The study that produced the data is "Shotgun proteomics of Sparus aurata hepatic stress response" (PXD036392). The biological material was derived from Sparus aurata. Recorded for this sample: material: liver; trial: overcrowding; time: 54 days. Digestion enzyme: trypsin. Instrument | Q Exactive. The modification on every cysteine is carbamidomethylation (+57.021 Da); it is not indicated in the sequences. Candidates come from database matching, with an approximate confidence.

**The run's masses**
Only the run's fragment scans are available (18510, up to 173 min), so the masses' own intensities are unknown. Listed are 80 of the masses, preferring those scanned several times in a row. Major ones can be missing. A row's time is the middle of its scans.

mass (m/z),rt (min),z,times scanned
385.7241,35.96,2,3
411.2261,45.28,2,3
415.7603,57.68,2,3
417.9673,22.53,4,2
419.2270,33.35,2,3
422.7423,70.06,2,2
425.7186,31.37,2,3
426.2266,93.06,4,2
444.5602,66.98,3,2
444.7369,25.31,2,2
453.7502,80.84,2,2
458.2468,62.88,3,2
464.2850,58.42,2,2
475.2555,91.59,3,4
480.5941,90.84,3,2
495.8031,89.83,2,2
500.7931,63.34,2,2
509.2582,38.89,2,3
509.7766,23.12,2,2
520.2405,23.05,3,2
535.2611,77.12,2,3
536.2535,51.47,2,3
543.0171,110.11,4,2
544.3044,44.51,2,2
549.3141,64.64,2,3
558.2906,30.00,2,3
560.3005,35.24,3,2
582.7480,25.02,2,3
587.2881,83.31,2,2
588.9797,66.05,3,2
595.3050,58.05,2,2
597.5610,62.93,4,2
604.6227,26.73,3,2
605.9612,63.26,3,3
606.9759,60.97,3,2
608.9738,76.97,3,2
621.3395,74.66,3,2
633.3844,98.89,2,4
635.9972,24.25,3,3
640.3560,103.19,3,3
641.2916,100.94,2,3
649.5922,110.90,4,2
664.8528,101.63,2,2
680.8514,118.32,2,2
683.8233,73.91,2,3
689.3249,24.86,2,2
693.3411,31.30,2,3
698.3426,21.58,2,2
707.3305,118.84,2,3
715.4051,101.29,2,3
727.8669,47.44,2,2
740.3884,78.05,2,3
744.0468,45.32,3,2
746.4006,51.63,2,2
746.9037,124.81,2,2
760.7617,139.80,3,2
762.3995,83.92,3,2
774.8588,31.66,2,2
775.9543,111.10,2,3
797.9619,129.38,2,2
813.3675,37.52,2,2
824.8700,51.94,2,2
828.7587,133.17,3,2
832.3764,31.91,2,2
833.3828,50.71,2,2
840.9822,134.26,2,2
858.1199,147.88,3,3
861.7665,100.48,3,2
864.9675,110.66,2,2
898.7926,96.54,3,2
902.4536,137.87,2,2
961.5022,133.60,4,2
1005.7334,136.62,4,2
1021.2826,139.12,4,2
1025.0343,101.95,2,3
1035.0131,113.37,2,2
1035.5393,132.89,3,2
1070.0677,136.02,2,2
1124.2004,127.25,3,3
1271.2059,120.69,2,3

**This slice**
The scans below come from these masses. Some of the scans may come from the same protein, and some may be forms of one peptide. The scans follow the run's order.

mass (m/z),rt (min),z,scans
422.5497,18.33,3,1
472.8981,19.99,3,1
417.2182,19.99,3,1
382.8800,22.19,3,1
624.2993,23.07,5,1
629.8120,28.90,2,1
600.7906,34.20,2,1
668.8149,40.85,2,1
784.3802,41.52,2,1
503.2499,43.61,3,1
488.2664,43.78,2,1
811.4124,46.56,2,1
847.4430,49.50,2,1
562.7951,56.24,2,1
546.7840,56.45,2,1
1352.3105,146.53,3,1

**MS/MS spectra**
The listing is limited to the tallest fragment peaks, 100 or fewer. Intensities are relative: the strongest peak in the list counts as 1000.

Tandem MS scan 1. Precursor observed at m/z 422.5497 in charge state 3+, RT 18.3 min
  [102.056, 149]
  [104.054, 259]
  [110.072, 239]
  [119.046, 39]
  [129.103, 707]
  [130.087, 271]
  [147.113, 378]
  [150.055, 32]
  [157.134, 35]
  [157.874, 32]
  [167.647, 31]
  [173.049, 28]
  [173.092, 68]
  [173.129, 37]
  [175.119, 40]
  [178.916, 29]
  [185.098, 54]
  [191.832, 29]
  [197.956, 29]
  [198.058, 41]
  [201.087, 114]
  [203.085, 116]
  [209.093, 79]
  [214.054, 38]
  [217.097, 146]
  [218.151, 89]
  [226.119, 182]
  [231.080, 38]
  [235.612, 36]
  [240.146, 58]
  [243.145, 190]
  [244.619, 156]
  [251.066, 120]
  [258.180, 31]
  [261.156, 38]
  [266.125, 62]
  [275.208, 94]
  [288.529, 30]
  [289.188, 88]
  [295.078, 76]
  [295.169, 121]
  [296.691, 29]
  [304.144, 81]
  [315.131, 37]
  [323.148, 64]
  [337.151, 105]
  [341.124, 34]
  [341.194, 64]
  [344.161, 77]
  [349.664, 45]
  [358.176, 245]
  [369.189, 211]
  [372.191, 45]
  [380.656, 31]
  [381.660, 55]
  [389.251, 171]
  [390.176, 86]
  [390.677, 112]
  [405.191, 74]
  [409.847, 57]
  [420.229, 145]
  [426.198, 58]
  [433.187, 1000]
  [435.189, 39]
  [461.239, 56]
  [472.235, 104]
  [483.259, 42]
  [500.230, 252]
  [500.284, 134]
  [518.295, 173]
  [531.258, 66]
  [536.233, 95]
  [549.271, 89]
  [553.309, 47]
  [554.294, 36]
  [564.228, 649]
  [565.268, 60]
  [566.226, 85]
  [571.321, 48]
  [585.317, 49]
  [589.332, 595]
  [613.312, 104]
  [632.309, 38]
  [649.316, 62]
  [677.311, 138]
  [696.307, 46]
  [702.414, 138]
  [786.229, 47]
Peaks accounted for: 102.056 = immonium E; 104.054 = immonium M; 129.103 = y1-H2O+; 130.087 = y1-NH3+; 147.113 = y1+; 173.092 = internal AE-CO; 201.087 = internal AE; 217.097 = b3++; 240.146 = b2-CH4SO+; 243.145 = internal NK; 258.180 = y2-NH3+; 275.208 = y2+; 295.169 = y5++; 304.144 = b2+; 315.131 = internal AEN; 369.189 = b3-CH4SO+; 372.191 = internal ENK; 389.251 = y3+; 405.191 = a3+; 433.187 = b3+; 500.230 = b4-CH4SO+; 500.284 = y4-H2O+; 518.295 = y4+; 536.233 = a4+; 564.228 = b4+; 571.321 = y5-H2O+; 589.332 = y5+; 613.312 = b5-CH4SO+; 649.316 = a5+; 677.311 = b5+; 702.414 = y6+
ID: RM(+15.99)EMLAENKK
Confidence in the match: confident
Protein: Cytochrome P450, family 2, subfamily X, polypeptide 9 (LOC115586055, A0A671VJ39)

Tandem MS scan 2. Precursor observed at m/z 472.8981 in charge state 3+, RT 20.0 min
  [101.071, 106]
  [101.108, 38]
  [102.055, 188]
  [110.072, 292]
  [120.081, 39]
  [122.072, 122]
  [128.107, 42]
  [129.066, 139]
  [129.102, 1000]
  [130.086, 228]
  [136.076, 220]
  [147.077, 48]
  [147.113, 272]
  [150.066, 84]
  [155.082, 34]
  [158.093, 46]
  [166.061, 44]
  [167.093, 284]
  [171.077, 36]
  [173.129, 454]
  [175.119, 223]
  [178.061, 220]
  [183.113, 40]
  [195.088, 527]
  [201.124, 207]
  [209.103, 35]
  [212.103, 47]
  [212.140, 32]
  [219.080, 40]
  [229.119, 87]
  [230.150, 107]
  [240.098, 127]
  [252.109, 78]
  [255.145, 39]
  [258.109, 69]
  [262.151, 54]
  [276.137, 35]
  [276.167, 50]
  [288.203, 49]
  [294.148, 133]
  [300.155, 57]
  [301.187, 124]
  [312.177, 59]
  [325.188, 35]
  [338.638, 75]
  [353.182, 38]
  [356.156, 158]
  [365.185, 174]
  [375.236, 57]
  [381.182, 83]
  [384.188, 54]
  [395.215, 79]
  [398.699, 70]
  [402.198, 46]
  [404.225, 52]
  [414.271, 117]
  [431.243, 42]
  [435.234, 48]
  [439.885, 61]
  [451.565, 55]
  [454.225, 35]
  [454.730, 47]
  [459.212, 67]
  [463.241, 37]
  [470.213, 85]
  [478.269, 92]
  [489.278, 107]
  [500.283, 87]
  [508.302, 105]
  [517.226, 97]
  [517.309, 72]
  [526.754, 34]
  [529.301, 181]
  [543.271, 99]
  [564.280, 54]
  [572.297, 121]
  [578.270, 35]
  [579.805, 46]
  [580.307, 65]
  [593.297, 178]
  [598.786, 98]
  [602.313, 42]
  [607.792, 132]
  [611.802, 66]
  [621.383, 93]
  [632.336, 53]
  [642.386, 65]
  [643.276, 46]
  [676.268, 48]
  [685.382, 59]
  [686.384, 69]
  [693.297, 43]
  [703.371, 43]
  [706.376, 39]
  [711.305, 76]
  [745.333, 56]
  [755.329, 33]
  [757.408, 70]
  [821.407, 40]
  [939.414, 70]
Peaks accounted for: 101.108 = immonium K; 102.055 = immonium E; 110.072 = immonium H; 129.102 = y1-H2O+; 130.086 = y1-NH3+; 147.113 = y1+; 167.093 = a2+; 195.088 = b2+; 230.150 = y2-CH4SO+; 252.109 = b3+; 276.137 = y2-H2O+; 294.148 = y2+; 300.155 = internal DIA; 301.187 = y3-CH4SO+; 356.156 = b7++; 365.185 = y3+; 402.198 = y7-H2O++; 414.271 = y4-CH4SO+; 451.565 = prec-CH4SO+++; 470.213 = b9++; 478.269 = y4+; 526.754 = b10++; 529.301 = y5-CH4SO+; 578.270 = b6-H2O+; 579.805 = y11-CH4SO++; 580.307 = y11-CH4SO++ 13C; 593.297 = y5+; 611.802 = y11++; 642.386 = y6-CH4SO+; 693.297 = b7-H2O+; 706.376 = y6+; 711.305 = b7+; 757.408 = y7-CH4SO+; 821.407 = y7+; 939.414 = b9+
ID: GHGSKEDIDIAM(+15.99)K
Confidence in the match: confident
Protein: 3-hydroxyacyl-CoA dehydrogenase (HADH, A0A671WSK9)

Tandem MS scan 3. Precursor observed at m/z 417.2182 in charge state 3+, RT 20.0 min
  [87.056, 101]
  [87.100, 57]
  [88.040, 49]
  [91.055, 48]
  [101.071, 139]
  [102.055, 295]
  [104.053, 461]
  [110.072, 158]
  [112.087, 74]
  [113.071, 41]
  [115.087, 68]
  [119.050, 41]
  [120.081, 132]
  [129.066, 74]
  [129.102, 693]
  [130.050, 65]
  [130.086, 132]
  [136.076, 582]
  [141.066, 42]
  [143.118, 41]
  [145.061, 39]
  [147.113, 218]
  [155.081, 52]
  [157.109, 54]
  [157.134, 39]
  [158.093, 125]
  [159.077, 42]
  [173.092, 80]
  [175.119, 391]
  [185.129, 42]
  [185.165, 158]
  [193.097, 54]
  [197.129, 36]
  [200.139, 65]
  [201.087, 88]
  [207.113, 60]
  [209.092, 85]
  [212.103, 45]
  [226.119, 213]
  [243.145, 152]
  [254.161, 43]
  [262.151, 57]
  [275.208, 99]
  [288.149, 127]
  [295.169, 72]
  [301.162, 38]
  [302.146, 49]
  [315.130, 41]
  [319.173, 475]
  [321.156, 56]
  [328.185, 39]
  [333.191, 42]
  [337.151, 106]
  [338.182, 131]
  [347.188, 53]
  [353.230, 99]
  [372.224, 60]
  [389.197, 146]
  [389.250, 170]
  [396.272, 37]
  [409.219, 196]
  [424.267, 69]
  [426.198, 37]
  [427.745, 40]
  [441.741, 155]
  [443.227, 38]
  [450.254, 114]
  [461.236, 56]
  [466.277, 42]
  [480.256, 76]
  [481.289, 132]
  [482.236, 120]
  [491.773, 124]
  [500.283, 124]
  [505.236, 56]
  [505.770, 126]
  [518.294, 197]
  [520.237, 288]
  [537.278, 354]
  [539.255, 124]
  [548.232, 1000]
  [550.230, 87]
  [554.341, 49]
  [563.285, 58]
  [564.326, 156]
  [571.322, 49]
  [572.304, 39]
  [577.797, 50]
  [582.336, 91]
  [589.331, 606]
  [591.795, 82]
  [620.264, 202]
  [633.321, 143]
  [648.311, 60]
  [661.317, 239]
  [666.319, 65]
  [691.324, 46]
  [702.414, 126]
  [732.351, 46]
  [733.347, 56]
Compared with scan 1, the neutral mass is about 15.99 Da lighter. Shared peaks include that scan's y1+, y2+, y3+, y4+, y5+, y5++ and y6+. Shifted by that mass: scan 1's b2+ to 288.149, b4+ to 548.232, b5+ to 661.317.
Peaks accounted for: 87.056 = immonium N; 102.055 = immonium E; 104.053 = immonium M; 112.087 = immonium R-NH3; 129.102 = y1-H2O+; 130.086 = y1-NH3+; 147.113 = y1+; 275.208 = y2+; 288.149 = b2+; 295.169 = y5++; 315.130 = internal AEN; 372.224 = y3-NH3+; 389.197 = a3+; 389.250 = y3+; 443.227 = internal AENK; 500.283 = y4-H2O+; 518.294 = y4+; 520.237 = a4+; 548.232 = b4+; 571.322 = y5-H2O+; 572.304 = y5-NH3+; 589.331 = y5+; 633.321 = a5+; 661.317 = b5+; 702.414 = y6+; 732.351 = b6+
ID: RMEMLAENKK
Confidence in the match: confident
Protein: Cytochrome P450, family 2, subfamily X, polypeptide 9 (LOC115586055, A0A671VJ39)

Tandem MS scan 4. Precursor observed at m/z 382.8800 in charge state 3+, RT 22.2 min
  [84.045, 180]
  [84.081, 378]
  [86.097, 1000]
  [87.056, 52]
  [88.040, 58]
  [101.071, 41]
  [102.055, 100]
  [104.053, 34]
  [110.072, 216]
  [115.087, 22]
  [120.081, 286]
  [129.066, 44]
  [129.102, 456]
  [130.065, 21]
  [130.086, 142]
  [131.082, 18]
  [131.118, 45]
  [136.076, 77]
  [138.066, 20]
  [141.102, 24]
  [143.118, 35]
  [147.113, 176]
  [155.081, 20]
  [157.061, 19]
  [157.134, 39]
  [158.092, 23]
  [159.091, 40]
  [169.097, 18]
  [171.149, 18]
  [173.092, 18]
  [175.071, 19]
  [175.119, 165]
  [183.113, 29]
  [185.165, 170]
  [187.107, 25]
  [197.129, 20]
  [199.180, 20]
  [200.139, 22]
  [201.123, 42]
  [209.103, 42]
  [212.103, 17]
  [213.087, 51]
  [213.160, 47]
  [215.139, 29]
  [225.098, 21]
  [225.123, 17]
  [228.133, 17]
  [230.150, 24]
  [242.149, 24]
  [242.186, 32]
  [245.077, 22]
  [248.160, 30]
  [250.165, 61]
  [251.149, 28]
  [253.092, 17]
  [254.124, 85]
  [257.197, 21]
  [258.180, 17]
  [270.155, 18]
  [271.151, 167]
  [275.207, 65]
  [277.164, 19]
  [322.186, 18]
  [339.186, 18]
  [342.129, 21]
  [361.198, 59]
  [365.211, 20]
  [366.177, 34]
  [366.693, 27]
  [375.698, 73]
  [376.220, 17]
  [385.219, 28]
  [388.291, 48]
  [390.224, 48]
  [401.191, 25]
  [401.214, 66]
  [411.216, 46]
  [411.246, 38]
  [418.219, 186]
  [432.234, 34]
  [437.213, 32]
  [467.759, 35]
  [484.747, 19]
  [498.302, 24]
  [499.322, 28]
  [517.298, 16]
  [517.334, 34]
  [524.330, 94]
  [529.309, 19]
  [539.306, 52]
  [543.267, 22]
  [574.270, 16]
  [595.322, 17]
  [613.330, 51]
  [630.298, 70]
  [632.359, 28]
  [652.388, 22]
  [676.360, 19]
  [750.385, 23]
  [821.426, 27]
Peaks accounted for: 84.045 = immonium E-H2O; 84.081 = immonium K-NH3; 86.097 = immonium L/I; 87.056 = a1+; 88.040 = immonium D; 102.055 = immonium E; 120.081 = immonium F; 129.102 = y1-H2O+; 130.086 = y1-NH3+; 147.113 = y1+; 250.165 = y4-H2O++; 254.124 = b2-NH3+; 257.197 = y2-H2O+; 258.180 = y2-NH3+; 271.151 = b2+; 275.207 = y2+; 342.129 = internal PDE; 365.211 = y6++; 388.291 = y3+; 390.224 = a3+; 401.191 = b3-NH3+; 418.219 = b3+; 499.322 = y4-H2O+; 517.334 = y4+; 630.298 = b5+; 632.359 = y5+
ID: NRFPDELKK
Confidence in the match: confident
Protein: All-trans-retinol 13,14-reductase (RETSAT, A0A671VYE8)

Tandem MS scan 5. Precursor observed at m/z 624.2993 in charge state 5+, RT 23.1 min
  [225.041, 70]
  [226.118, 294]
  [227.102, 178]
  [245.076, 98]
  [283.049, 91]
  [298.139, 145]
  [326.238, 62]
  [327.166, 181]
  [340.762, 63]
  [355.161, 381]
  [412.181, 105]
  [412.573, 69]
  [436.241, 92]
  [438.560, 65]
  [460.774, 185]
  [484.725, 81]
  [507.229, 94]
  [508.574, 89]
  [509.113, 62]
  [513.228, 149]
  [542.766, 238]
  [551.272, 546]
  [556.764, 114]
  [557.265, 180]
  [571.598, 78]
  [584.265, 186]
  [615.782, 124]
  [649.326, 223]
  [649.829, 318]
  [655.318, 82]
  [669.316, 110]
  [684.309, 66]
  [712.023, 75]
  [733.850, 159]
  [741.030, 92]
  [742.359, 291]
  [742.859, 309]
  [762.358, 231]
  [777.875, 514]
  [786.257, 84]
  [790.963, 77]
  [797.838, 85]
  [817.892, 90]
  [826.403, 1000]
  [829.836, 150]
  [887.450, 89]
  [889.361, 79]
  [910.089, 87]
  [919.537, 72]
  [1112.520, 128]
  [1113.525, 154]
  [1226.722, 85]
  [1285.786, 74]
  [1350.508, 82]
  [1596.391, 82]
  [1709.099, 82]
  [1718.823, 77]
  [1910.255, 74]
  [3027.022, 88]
Peaks accounted for: 226.118 = internal PAG; 227.102 = b2+; 245.076 = internal DE; 298.139 = b3+; 355.161 = internal PAGE; 412.181 = b4+; 436.241 = y7++; 507.229 = b10++; 513.228 = b5+; 551.272 = y15+++; 556.764 = b11++; 584.265 = b6+; 649.326 = y11++; 649.829 = y11++ 13C; 669.316 = b14++; 742.359 = y13++; 742.859 = y13++ 13C; 777.875 = y14++; 817.892 = b17++; 826.403 = y15++; 1112.520 = b11+; 1113.525 = b11+ 13C
ID: PEANTAGKDEVPAGEPAGEPAEERRPEGEK
Confidence in the match: probable
Protein: Monocarboxylate transporter 10 (SLC16A10, A0A671U0U4)

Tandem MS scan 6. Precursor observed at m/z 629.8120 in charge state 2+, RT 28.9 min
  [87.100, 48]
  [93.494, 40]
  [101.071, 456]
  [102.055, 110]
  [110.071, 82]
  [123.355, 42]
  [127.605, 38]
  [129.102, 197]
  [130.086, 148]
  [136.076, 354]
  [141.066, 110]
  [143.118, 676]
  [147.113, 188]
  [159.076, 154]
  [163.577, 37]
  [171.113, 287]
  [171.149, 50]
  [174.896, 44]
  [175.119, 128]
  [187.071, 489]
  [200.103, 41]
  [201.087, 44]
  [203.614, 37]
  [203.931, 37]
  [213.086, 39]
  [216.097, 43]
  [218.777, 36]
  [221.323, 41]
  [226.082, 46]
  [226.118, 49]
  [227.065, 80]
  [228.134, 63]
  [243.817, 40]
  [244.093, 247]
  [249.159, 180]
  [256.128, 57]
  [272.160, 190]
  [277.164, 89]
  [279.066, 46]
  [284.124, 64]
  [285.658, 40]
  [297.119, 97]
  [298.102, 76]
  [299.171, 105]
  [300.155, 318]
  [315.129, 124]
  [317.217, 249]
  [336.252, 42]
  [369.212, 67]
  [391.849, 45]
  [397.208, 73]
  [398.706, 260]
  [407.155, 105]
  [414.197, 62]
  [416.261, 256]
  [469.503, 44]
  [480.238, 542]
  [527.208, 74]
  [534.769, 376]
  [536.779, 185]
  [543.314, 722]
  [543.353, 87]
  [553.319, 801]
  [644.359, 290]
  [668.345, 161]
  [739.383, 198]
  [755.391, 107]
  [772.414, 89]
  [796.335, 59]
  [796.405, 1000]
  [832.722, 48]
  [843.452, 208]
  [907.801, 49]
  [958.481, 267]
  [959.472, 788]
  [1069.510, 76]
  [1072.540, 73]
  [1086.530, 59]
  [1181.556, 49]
Peaks accounted for: 102.055 = immonium E; 110.071 = immonium H; 136.076 = immonium Y; 143.118 = internal GI-CO; 159.076 = a2+; 171.113 = internal GI; 175.119 = y1+; 187.071 = b2+; 244.093 = internal GAD; 272.160 = a3+; 300.155 = b3+; 398.706 = y8++; 407.155 = internal YGAD; 416.261 = y4+; 480.238 = y9++; 536.779 = y10++; 553.319 = y5+; 668.345 = y6+; 739.383 = y7+; 796.405 = y8+; 959.472 = y9+
ID: GEIYGADHGIAR
Confidence in the match: confident
Protein: All-trans-retinol 13,14-reductase (RETSAT, A0A671VYE8)

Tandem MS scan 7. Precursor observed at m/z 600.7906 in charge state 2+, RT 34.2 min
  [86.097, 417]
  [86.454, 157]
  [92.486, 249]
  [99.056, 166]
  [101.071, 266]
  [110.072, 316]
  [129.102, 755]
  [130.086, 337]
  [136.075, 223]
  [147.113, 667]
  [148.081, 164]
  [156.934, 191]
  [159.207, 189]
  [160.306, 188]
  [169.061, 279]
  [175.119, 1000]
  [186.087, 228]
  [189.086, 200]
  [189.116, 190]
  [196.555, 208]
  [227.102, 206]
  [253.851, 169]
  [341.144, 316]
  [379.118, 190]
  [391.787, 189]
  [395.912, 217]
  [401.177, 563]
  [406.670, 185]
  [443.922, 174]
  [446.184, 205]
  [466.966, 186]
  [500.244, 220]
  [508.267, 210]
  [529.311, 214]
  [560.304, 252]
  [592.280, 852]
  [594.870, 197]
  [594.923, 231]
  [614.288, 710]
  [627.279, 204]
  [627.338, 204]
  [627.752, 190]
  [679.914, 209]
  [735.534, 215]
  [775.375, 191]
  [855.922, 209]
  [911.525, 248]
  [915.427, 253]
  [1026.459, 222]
Peaks accounted for: 175.119 = y1+; 401.177 = b3+; 500.244 = b4+; 592.280 = prec-NH3++; 614.288 = b5+; 915.427 = y7+; 1026.459 = b8+
ID: REDVNPWER
Confidence in the match: probable
Protein: Alpha-aminoadipic semialdehyde synthase, mitochondrial (AASS, A0A671V066)

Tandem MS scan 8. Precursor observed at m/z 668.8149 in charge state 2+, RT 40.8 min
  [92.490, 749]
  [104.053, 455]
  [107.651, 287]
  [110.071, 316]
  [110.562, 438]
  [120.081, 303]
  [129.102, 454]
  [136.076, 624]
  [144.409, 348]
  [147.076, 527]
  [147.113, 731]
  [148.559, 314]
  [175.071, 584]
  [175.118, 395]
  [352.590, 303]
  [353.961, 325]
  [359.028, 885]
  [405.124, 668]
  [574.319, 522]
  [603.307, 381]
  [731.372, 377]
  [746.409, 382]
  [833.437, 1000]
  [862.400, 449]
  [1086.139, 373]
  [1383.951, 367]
Peaks accounted for: 129.102 = y1-H2O+; 147.076 = a2+; 147.113 = y1+; 175.071 = b2+; 405.124 = b4+; 574.319 = y5+; 746.409 = y7+; 833.437 = y8+
ID: SSDDVSTAADQLK
Confidence in the match: confident
Protein: Collagen type VI alpha 3 chain (COL6A3, A0A671VCD1)

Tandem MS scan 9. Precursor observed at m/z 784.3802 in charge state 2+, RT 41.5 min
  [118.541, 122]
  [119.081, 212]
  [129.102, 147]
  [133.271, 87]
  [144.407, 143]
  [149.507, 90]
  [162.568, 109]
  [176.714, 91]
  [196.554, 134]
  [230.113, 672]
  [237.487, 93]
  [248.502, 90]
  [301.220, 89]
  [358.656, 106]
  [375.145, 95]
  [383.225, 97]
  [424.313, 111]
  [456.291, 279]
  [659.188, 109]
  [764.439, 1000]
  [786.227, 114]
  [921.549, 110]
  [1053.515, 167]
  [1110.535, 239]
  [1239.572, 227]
Peaks accounted for: 230.113 = b2+; 456.291 = y4+; 764.439 = y7+; 1053.515 = y9+; 1110.535 = y10+; 1239.572 = y11+
ID: TQVEGCEPPNPAIR
Confidence in the match: probable
Protein: Glycogen [starch] synthase (GYS2, A0A671V7A9)

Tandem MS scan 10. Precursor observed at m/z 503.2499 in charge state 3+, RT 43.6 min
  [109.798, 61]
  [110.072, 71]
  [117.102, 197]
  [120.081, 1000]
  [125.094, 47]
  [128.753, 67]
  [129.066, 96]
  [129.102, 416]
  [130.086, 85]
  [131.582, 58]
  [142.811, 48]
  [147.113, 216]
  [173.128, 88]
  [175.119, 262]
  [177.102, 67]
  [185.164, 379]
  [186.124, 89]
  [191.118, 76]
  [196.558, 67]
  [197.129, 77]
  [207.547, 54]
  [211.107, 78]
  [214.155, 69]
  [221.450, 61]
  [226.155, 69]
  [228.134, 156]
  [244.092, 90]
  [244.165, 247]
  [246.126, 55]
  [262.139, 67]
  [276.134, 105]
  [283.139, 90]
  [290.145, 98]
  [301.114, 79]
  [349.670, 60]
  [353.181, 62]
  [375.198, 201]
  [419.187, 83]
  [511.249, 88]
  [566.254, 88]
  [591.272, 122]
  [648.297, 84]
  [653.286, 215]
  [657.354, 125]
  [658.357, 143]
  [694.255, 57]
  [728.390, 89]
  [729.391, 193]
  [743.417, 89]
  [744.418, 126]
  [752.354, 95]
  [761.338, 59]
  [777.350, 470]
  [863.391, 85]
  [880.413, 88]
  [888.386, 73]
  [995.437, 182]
Peaks accounted for: 120.081 = immonium F; 175.119 = y1+; 185.164 = a2+; 290.145 = y2+; 419.187 = y3+; 566.254 = y4+; 648.297 = y11++; 653.286 = y5+; 752.354 = y6+; 863.391 = y7-NH3+; 880.413 = y7+; 995.437 = y8+
ID: VLDGKDQVSFEDR
Confidence in the match: confident
Protein: Cytochrome P450, family 2, subfamily X, polypeptide 9 (LOC115586055, A0A671VJ39)

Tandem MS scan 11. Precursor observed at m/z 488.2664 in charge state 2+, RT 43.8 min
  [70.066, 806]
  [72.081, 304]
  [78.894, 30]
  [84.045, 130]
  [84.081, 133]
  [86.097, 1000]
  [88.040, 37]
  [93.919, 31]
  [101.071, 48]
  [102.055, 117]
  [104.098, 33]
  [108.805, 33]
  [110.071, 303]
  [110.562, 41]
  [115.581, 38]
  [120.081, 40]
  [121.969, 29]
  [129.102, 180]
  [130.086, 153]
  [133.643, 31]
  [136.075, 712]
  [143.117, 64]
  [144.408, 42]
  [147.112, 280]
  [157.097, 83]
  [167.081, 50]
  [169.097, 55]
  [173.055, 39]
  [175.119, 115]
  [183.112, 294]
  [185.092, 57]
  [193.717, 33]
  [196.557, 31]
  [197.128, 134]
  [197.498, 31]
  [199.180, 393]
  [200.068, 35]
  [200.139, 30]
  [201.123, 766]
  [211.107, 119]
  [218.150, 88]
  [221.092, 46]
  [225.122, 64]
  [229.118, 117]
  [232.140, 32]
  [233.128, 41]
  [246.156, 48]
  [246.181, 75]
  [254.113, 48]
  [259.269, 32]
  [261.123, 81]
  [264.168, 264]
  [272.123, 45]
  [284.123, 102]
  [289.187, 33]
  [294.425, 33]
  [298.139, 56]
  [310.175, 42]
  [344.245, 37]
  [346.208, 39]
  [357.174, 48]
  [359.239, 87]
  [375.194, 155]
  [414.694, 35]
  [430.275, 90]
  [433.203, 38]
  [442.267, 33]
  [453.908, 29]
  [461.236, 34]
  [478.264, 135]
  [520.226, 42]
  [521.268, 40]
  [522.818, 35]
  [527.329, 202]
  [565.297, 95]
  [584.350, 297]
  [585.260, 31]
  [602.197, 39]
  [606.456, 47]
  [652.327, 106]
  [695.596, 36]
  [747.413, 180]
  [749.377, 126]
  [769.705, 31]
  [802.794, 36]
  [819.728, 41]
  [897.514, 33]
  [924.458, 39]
Peaks accounted for: 70.066 = immonium P; 72.081 = immonium V; 84.045 = immonium E-H2O; 86.097 = immonium L/I; 102.055 = a1+; 136.075 = immonium Y; 169.097 = internal PA; 175.119 = y1+; 201.123 = a2+; 211.107 = b2-H2O+; 221.092 = internal YG; 229.118 = b2+; 246.156 = y2+; 264.168 = y5++; 359.239 = y3+; 430.275 = y4+; 527.329 = y5+; 584.350 = y6+; 747.413 = y7+
ID: EVYGPALAR
Confidence in the match: confident
Protein: Alpha-aminoadipic semialdehyde synthase, mitochondrial (AASS, A0A671V066)

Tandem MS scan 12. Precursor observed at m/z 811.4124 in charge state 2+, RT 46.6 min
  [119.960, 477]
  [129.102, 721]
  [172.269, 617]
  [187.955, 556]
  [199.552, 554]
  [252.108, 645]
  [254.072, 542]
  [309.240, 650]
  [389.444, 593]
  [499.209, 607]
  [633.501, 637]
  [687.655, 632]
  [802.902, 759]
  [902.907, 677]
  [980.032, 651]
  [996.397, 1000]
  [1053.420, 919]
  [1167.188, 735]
Peaks accounted for: 129.102 = y1-H2O+; 252.108 = b2+; 802.902 = prec-NH3++; 996.397 = b9+; 1053.420 = b10+
ID: HNEETGDNVGPLIVK
Confidence in the match: possible
Protein: Zgc:110843 (CISD1, A0A671YGE4), if the peptide is right

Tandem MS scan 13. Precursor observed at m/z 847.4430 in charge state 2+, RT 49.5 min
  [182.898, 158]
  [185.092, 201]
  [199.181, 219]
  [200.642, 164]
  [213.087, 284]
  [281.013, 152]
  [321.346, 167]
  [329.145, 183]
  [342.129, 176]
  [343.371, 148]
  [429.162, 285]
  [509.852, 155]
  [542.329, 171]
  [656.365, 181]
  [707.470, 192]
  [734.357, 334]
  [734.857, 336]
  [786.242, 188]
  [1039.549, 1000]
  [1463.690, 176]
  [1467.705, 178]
Peaks accounted for: 185.092 = internal SP; 199.181 = a2+; 213.087 = internal PD; 342.129 = internal PDE; 429.162 = internal PDES; 542.329 = y5+; 656.365 = y6+; 734.357 = y14++; 734.857 = y14++ 13C; 1039.549 = y10+; 1467.705 = y14+
ID: LIPDESPASQNPAQVK
Confidence in the match: probable
Protein: 2-oxoglutarate dehydrogenase complex component E1 (OGDHL, A0A671Y055)

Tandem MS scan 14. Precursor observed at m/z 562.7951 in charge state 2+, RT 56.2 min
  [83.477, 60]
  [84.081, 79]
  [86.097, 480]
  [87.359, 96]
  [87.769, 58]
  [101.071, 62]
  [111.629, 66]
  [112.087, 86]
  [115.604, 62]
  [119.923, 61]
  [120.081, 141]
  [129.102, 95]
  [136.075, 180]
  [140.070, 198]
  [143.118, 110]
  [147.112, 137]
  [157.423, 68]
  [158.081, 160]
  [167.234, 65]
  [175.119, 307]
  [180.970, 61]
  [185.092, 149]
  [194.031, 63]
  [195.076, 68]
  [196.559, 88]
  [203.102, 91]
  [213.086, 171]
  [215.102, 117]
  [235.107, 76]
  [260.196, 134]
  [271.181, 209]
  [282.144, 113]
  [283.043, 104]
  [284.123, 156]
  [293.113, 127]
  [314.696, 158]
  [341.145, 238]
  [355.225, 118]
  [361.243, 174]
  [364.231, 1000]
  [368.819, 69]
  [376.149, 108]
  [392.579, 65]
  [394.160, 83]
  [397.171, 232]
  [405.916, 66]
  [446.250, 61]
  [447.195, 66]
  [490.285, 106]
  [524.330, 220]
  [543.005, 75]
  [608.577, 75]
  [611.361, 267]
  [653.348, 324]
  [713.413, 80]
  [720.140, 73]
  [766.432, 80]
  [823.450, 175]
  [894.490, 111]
Peaks accounted for: 84.081 = immonium K-NH3; 86.097 = immonium L/I; 129.102 = y1-H2O+; 136.075 = immonium Y; 147.112 = y1+; 203.102 = a2+; 213.086 = b2-H2O+; 260.196 = y2+; 284.123 = b3-H2O+; 341.145 = b4-H2O+; 361.243 = y3+; 376.149 = internal YET-H2O; 394.160 = internal YET; 490.285 = y4+; 653.348 = y5+; 766.432 = y6+; 823.450 = y7+; 894.490 = y8+
ID: ETAGLYETLK
Confidence in the match: confident
Protein: 26S proteasome non-ATPase regulatory subunit 8 (PSMD8, A0A671XM59)

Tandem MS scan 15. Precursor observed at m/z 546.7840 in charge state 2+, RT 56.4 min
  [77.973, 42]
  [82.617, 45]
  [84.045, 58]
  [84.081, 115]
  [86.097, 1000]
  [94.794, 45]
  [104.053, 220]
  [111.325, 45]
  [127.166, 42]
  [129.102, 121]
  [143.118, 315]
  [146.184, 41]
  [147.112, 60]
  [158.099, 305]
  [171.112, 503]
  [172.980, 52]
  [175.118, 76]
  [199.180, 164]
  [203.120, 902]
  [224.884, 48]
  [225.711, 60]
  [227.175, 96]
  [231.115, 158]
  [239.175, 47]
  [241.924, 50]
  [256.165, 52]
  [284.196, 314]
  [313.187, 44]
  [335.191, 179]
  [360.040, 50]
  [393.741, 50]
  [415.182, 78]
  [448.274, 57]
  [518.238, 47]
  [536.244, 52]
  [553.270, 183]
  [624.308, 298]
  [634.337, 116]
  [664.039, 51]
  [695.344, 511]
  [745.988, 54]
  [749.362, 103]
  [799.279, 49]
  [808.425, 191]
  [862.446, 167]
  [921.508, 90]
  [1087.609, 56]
Peaks accounted for: 84.045 = immonium E-H2O; 84.081 = immonium K-NH3; 86.097 = immonium L/I; 104.053 = immonium M; 129.102 = y1-H2O+; 147.112 = y1+; 203.120 = a2+; 231.115 = b2+; 335.191 = y3+; 415.182 = internal LDGE; 448.274 = y4+; 634.337 = y6+; 749.362 = y7+; 862.446 = y8+
ID: MVLDGEISTK
Confidence in the match: confident
Protein: Alpha-aminoadipic semialdehyde synthase, mitochondrial (AASS, A0A671V066)
Probable second peptide in the scan: AVILAAGYGTR, 2+, precursor 546.31. Ions: 171.112 = b2+; 175.118 = y1+; 284.196 = b3+; 553.270 = y5+; 624.308 = y6+; 695.344 = y7+; 808.425 = y8+; 921.508 = y9+

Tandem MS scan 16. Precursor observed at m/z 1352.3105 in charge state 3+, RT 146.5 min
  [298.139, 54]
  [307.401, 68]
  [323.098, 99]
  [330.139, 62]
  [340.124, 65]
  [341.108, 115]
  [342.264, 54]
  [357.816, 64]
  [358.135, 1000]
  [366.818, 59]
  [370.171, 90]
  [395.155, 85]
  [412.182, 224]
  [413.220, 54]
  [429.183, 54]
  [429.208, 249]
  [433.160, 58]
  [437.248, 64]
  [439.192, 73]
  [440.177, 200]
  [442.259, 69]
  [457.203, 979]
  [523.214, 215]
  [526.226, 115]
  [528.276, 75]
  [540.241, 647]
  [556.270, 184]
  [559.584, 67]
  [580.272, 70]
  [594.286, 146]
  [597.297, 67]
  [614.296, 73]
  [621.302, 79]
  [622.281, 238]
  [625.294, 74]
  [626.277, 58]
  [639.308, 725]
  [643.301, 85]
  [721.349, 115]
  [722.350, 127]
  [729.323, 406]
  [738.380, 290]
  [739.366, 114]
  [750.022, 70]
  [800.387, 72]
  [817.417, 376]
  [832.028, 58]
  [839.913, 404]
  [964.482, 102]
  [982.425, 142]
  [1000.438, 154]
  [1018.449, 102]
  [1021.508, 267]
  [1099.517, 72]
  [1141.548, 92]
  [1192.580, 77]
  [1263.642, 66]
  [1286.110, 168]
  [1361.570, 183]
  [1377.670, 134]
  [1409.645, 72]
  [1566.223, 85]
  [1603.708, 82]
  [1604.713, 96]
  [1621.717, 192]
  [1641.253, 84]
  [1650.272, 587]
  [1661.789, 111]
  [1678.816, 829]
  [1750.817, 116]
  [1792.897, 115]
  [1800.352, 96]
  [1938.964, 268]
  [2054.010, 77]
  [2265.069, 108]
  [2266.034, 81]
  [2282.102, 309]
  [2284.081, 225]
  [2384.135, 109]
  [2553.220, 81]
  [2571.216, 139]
Peaks accounted for: 330.139 = a3+; 340.124 = b3-H2O+; 341.108 = b3-NH3+; 358.135 = b3+; 370.171 = internal PAGGS; 429.208 = a4+; 439.192 = b4-H2O+; 440.177 = b4-NH3+; 457.203 = b4+; 528.276 = a5+; 556.270 = b5+; 625.294 = b6-H2O+; 626.277 = b6-NH3+; 643.301 = b6+; 738.380 = b7-H2O+; 739.366 = b7-NH3+; 800.387 = y7-NH3+; 817.417 = y7+; 839.913 = y15++; 964.482 = y8+; 1021.508 = y9+; 1141.548 = y20++; 1263.642 = y11+; 1286.110 = y23++; 1377.670 = y12+; 1566.223 = y29++; 1641.253 = y31-H2O++; 1650.272 = y31++; 1661.789 = y15-NH3+; 1678.816 = y15+; 1938.964 = y17+; 2054.010 = y18+; 2265.069 = y20-NH3+; 2282.102 = y20+; 2553.220 = y23-H2O+; 2571.216 = y23+
ID: DNQVVSIPAGGSLMDSTTPMDFLPGFNLEGFPNRDSTK
Confidence in the match: probable
Protein: Alpha-aminoadipic semialdehyde synthase, mitochondrial (AASS, A0A671V066)

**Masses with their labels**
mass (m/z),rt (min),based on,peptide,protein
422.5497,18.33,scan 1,RM(+15.99)EMLAENKK,"Cytochrome P450, family 2, subfamily X, polypeptide 9 (A0A671VJ39)"
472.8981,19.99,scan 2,GHGSKEDIDIAM(+15.99)K,HADH
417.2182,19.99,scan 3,RMEMLAENKK,"Cytochrome P450, family 2, subfamily X, polypeptide 9 (A0A671VJ39)"
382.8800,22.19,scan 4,NRFPDELKK,RETSAT
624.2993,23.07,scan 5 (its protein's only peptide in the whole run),PEANTAGKDEVPAGEPAGEPAEERRPEGEK,SLC16A10 (rests on one peptide)
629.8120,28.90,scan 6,GEIYGADHGIAR,RETSAT
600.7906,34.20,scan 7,REDVNPWER,AASS
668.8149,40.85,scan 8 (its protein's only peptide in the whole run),SSDDVSTAADQLK,COL6A3 (rests on one peptide)
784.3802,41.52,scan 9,TQVEGCEPPNPAIR,GYS2
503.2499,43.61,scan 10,VLDGKDQVSFEDR,"Cytochrome P450, family 2, subfamily X, polypeptide 9 (A0A671VJ39)"
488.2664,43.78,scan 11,EVYGPALAR,AASS
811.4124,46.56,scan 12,HNEETGDNVGPLIVK (uncertain),"CISD1, if the peptide is right"
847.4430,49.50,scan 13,LIPDESPASQNPAQVK,OGDHL
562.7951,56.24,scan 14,ETAGLYETLK,PSMD8
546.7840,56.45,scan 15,MVLDGEISTK,AASS
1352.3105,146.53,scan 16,DNQVVSIPAGGSLMDSTTPMDFLPGFNLEGFPNRDSTK,AASS

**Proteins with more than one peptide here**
- Scans 1, 3 and 10: 2 peptides of Cytochrome P450, family 2, subfamily X, polypeptide 9 (LOC115586055, A0A671VJ39). These scans cover residues 250-259 and 335-347 of its 494 residues.
- Scans 4 and 6: 2 peptides of All-trans-retinol 13,14-reductase (RETSAT, A0A671VYE8). These scans cover residues 170-178 and 529-540 of its 610 residues.
- Scans 7, 11, 15 and 16: 4 peptides of Alpha-aminoadipic semialdehyde synthase, mitochondrial (AASS, A0A671V066). These scans cover residues 33-41, 674-711, 888-897 and 906-914 of its 930 residues.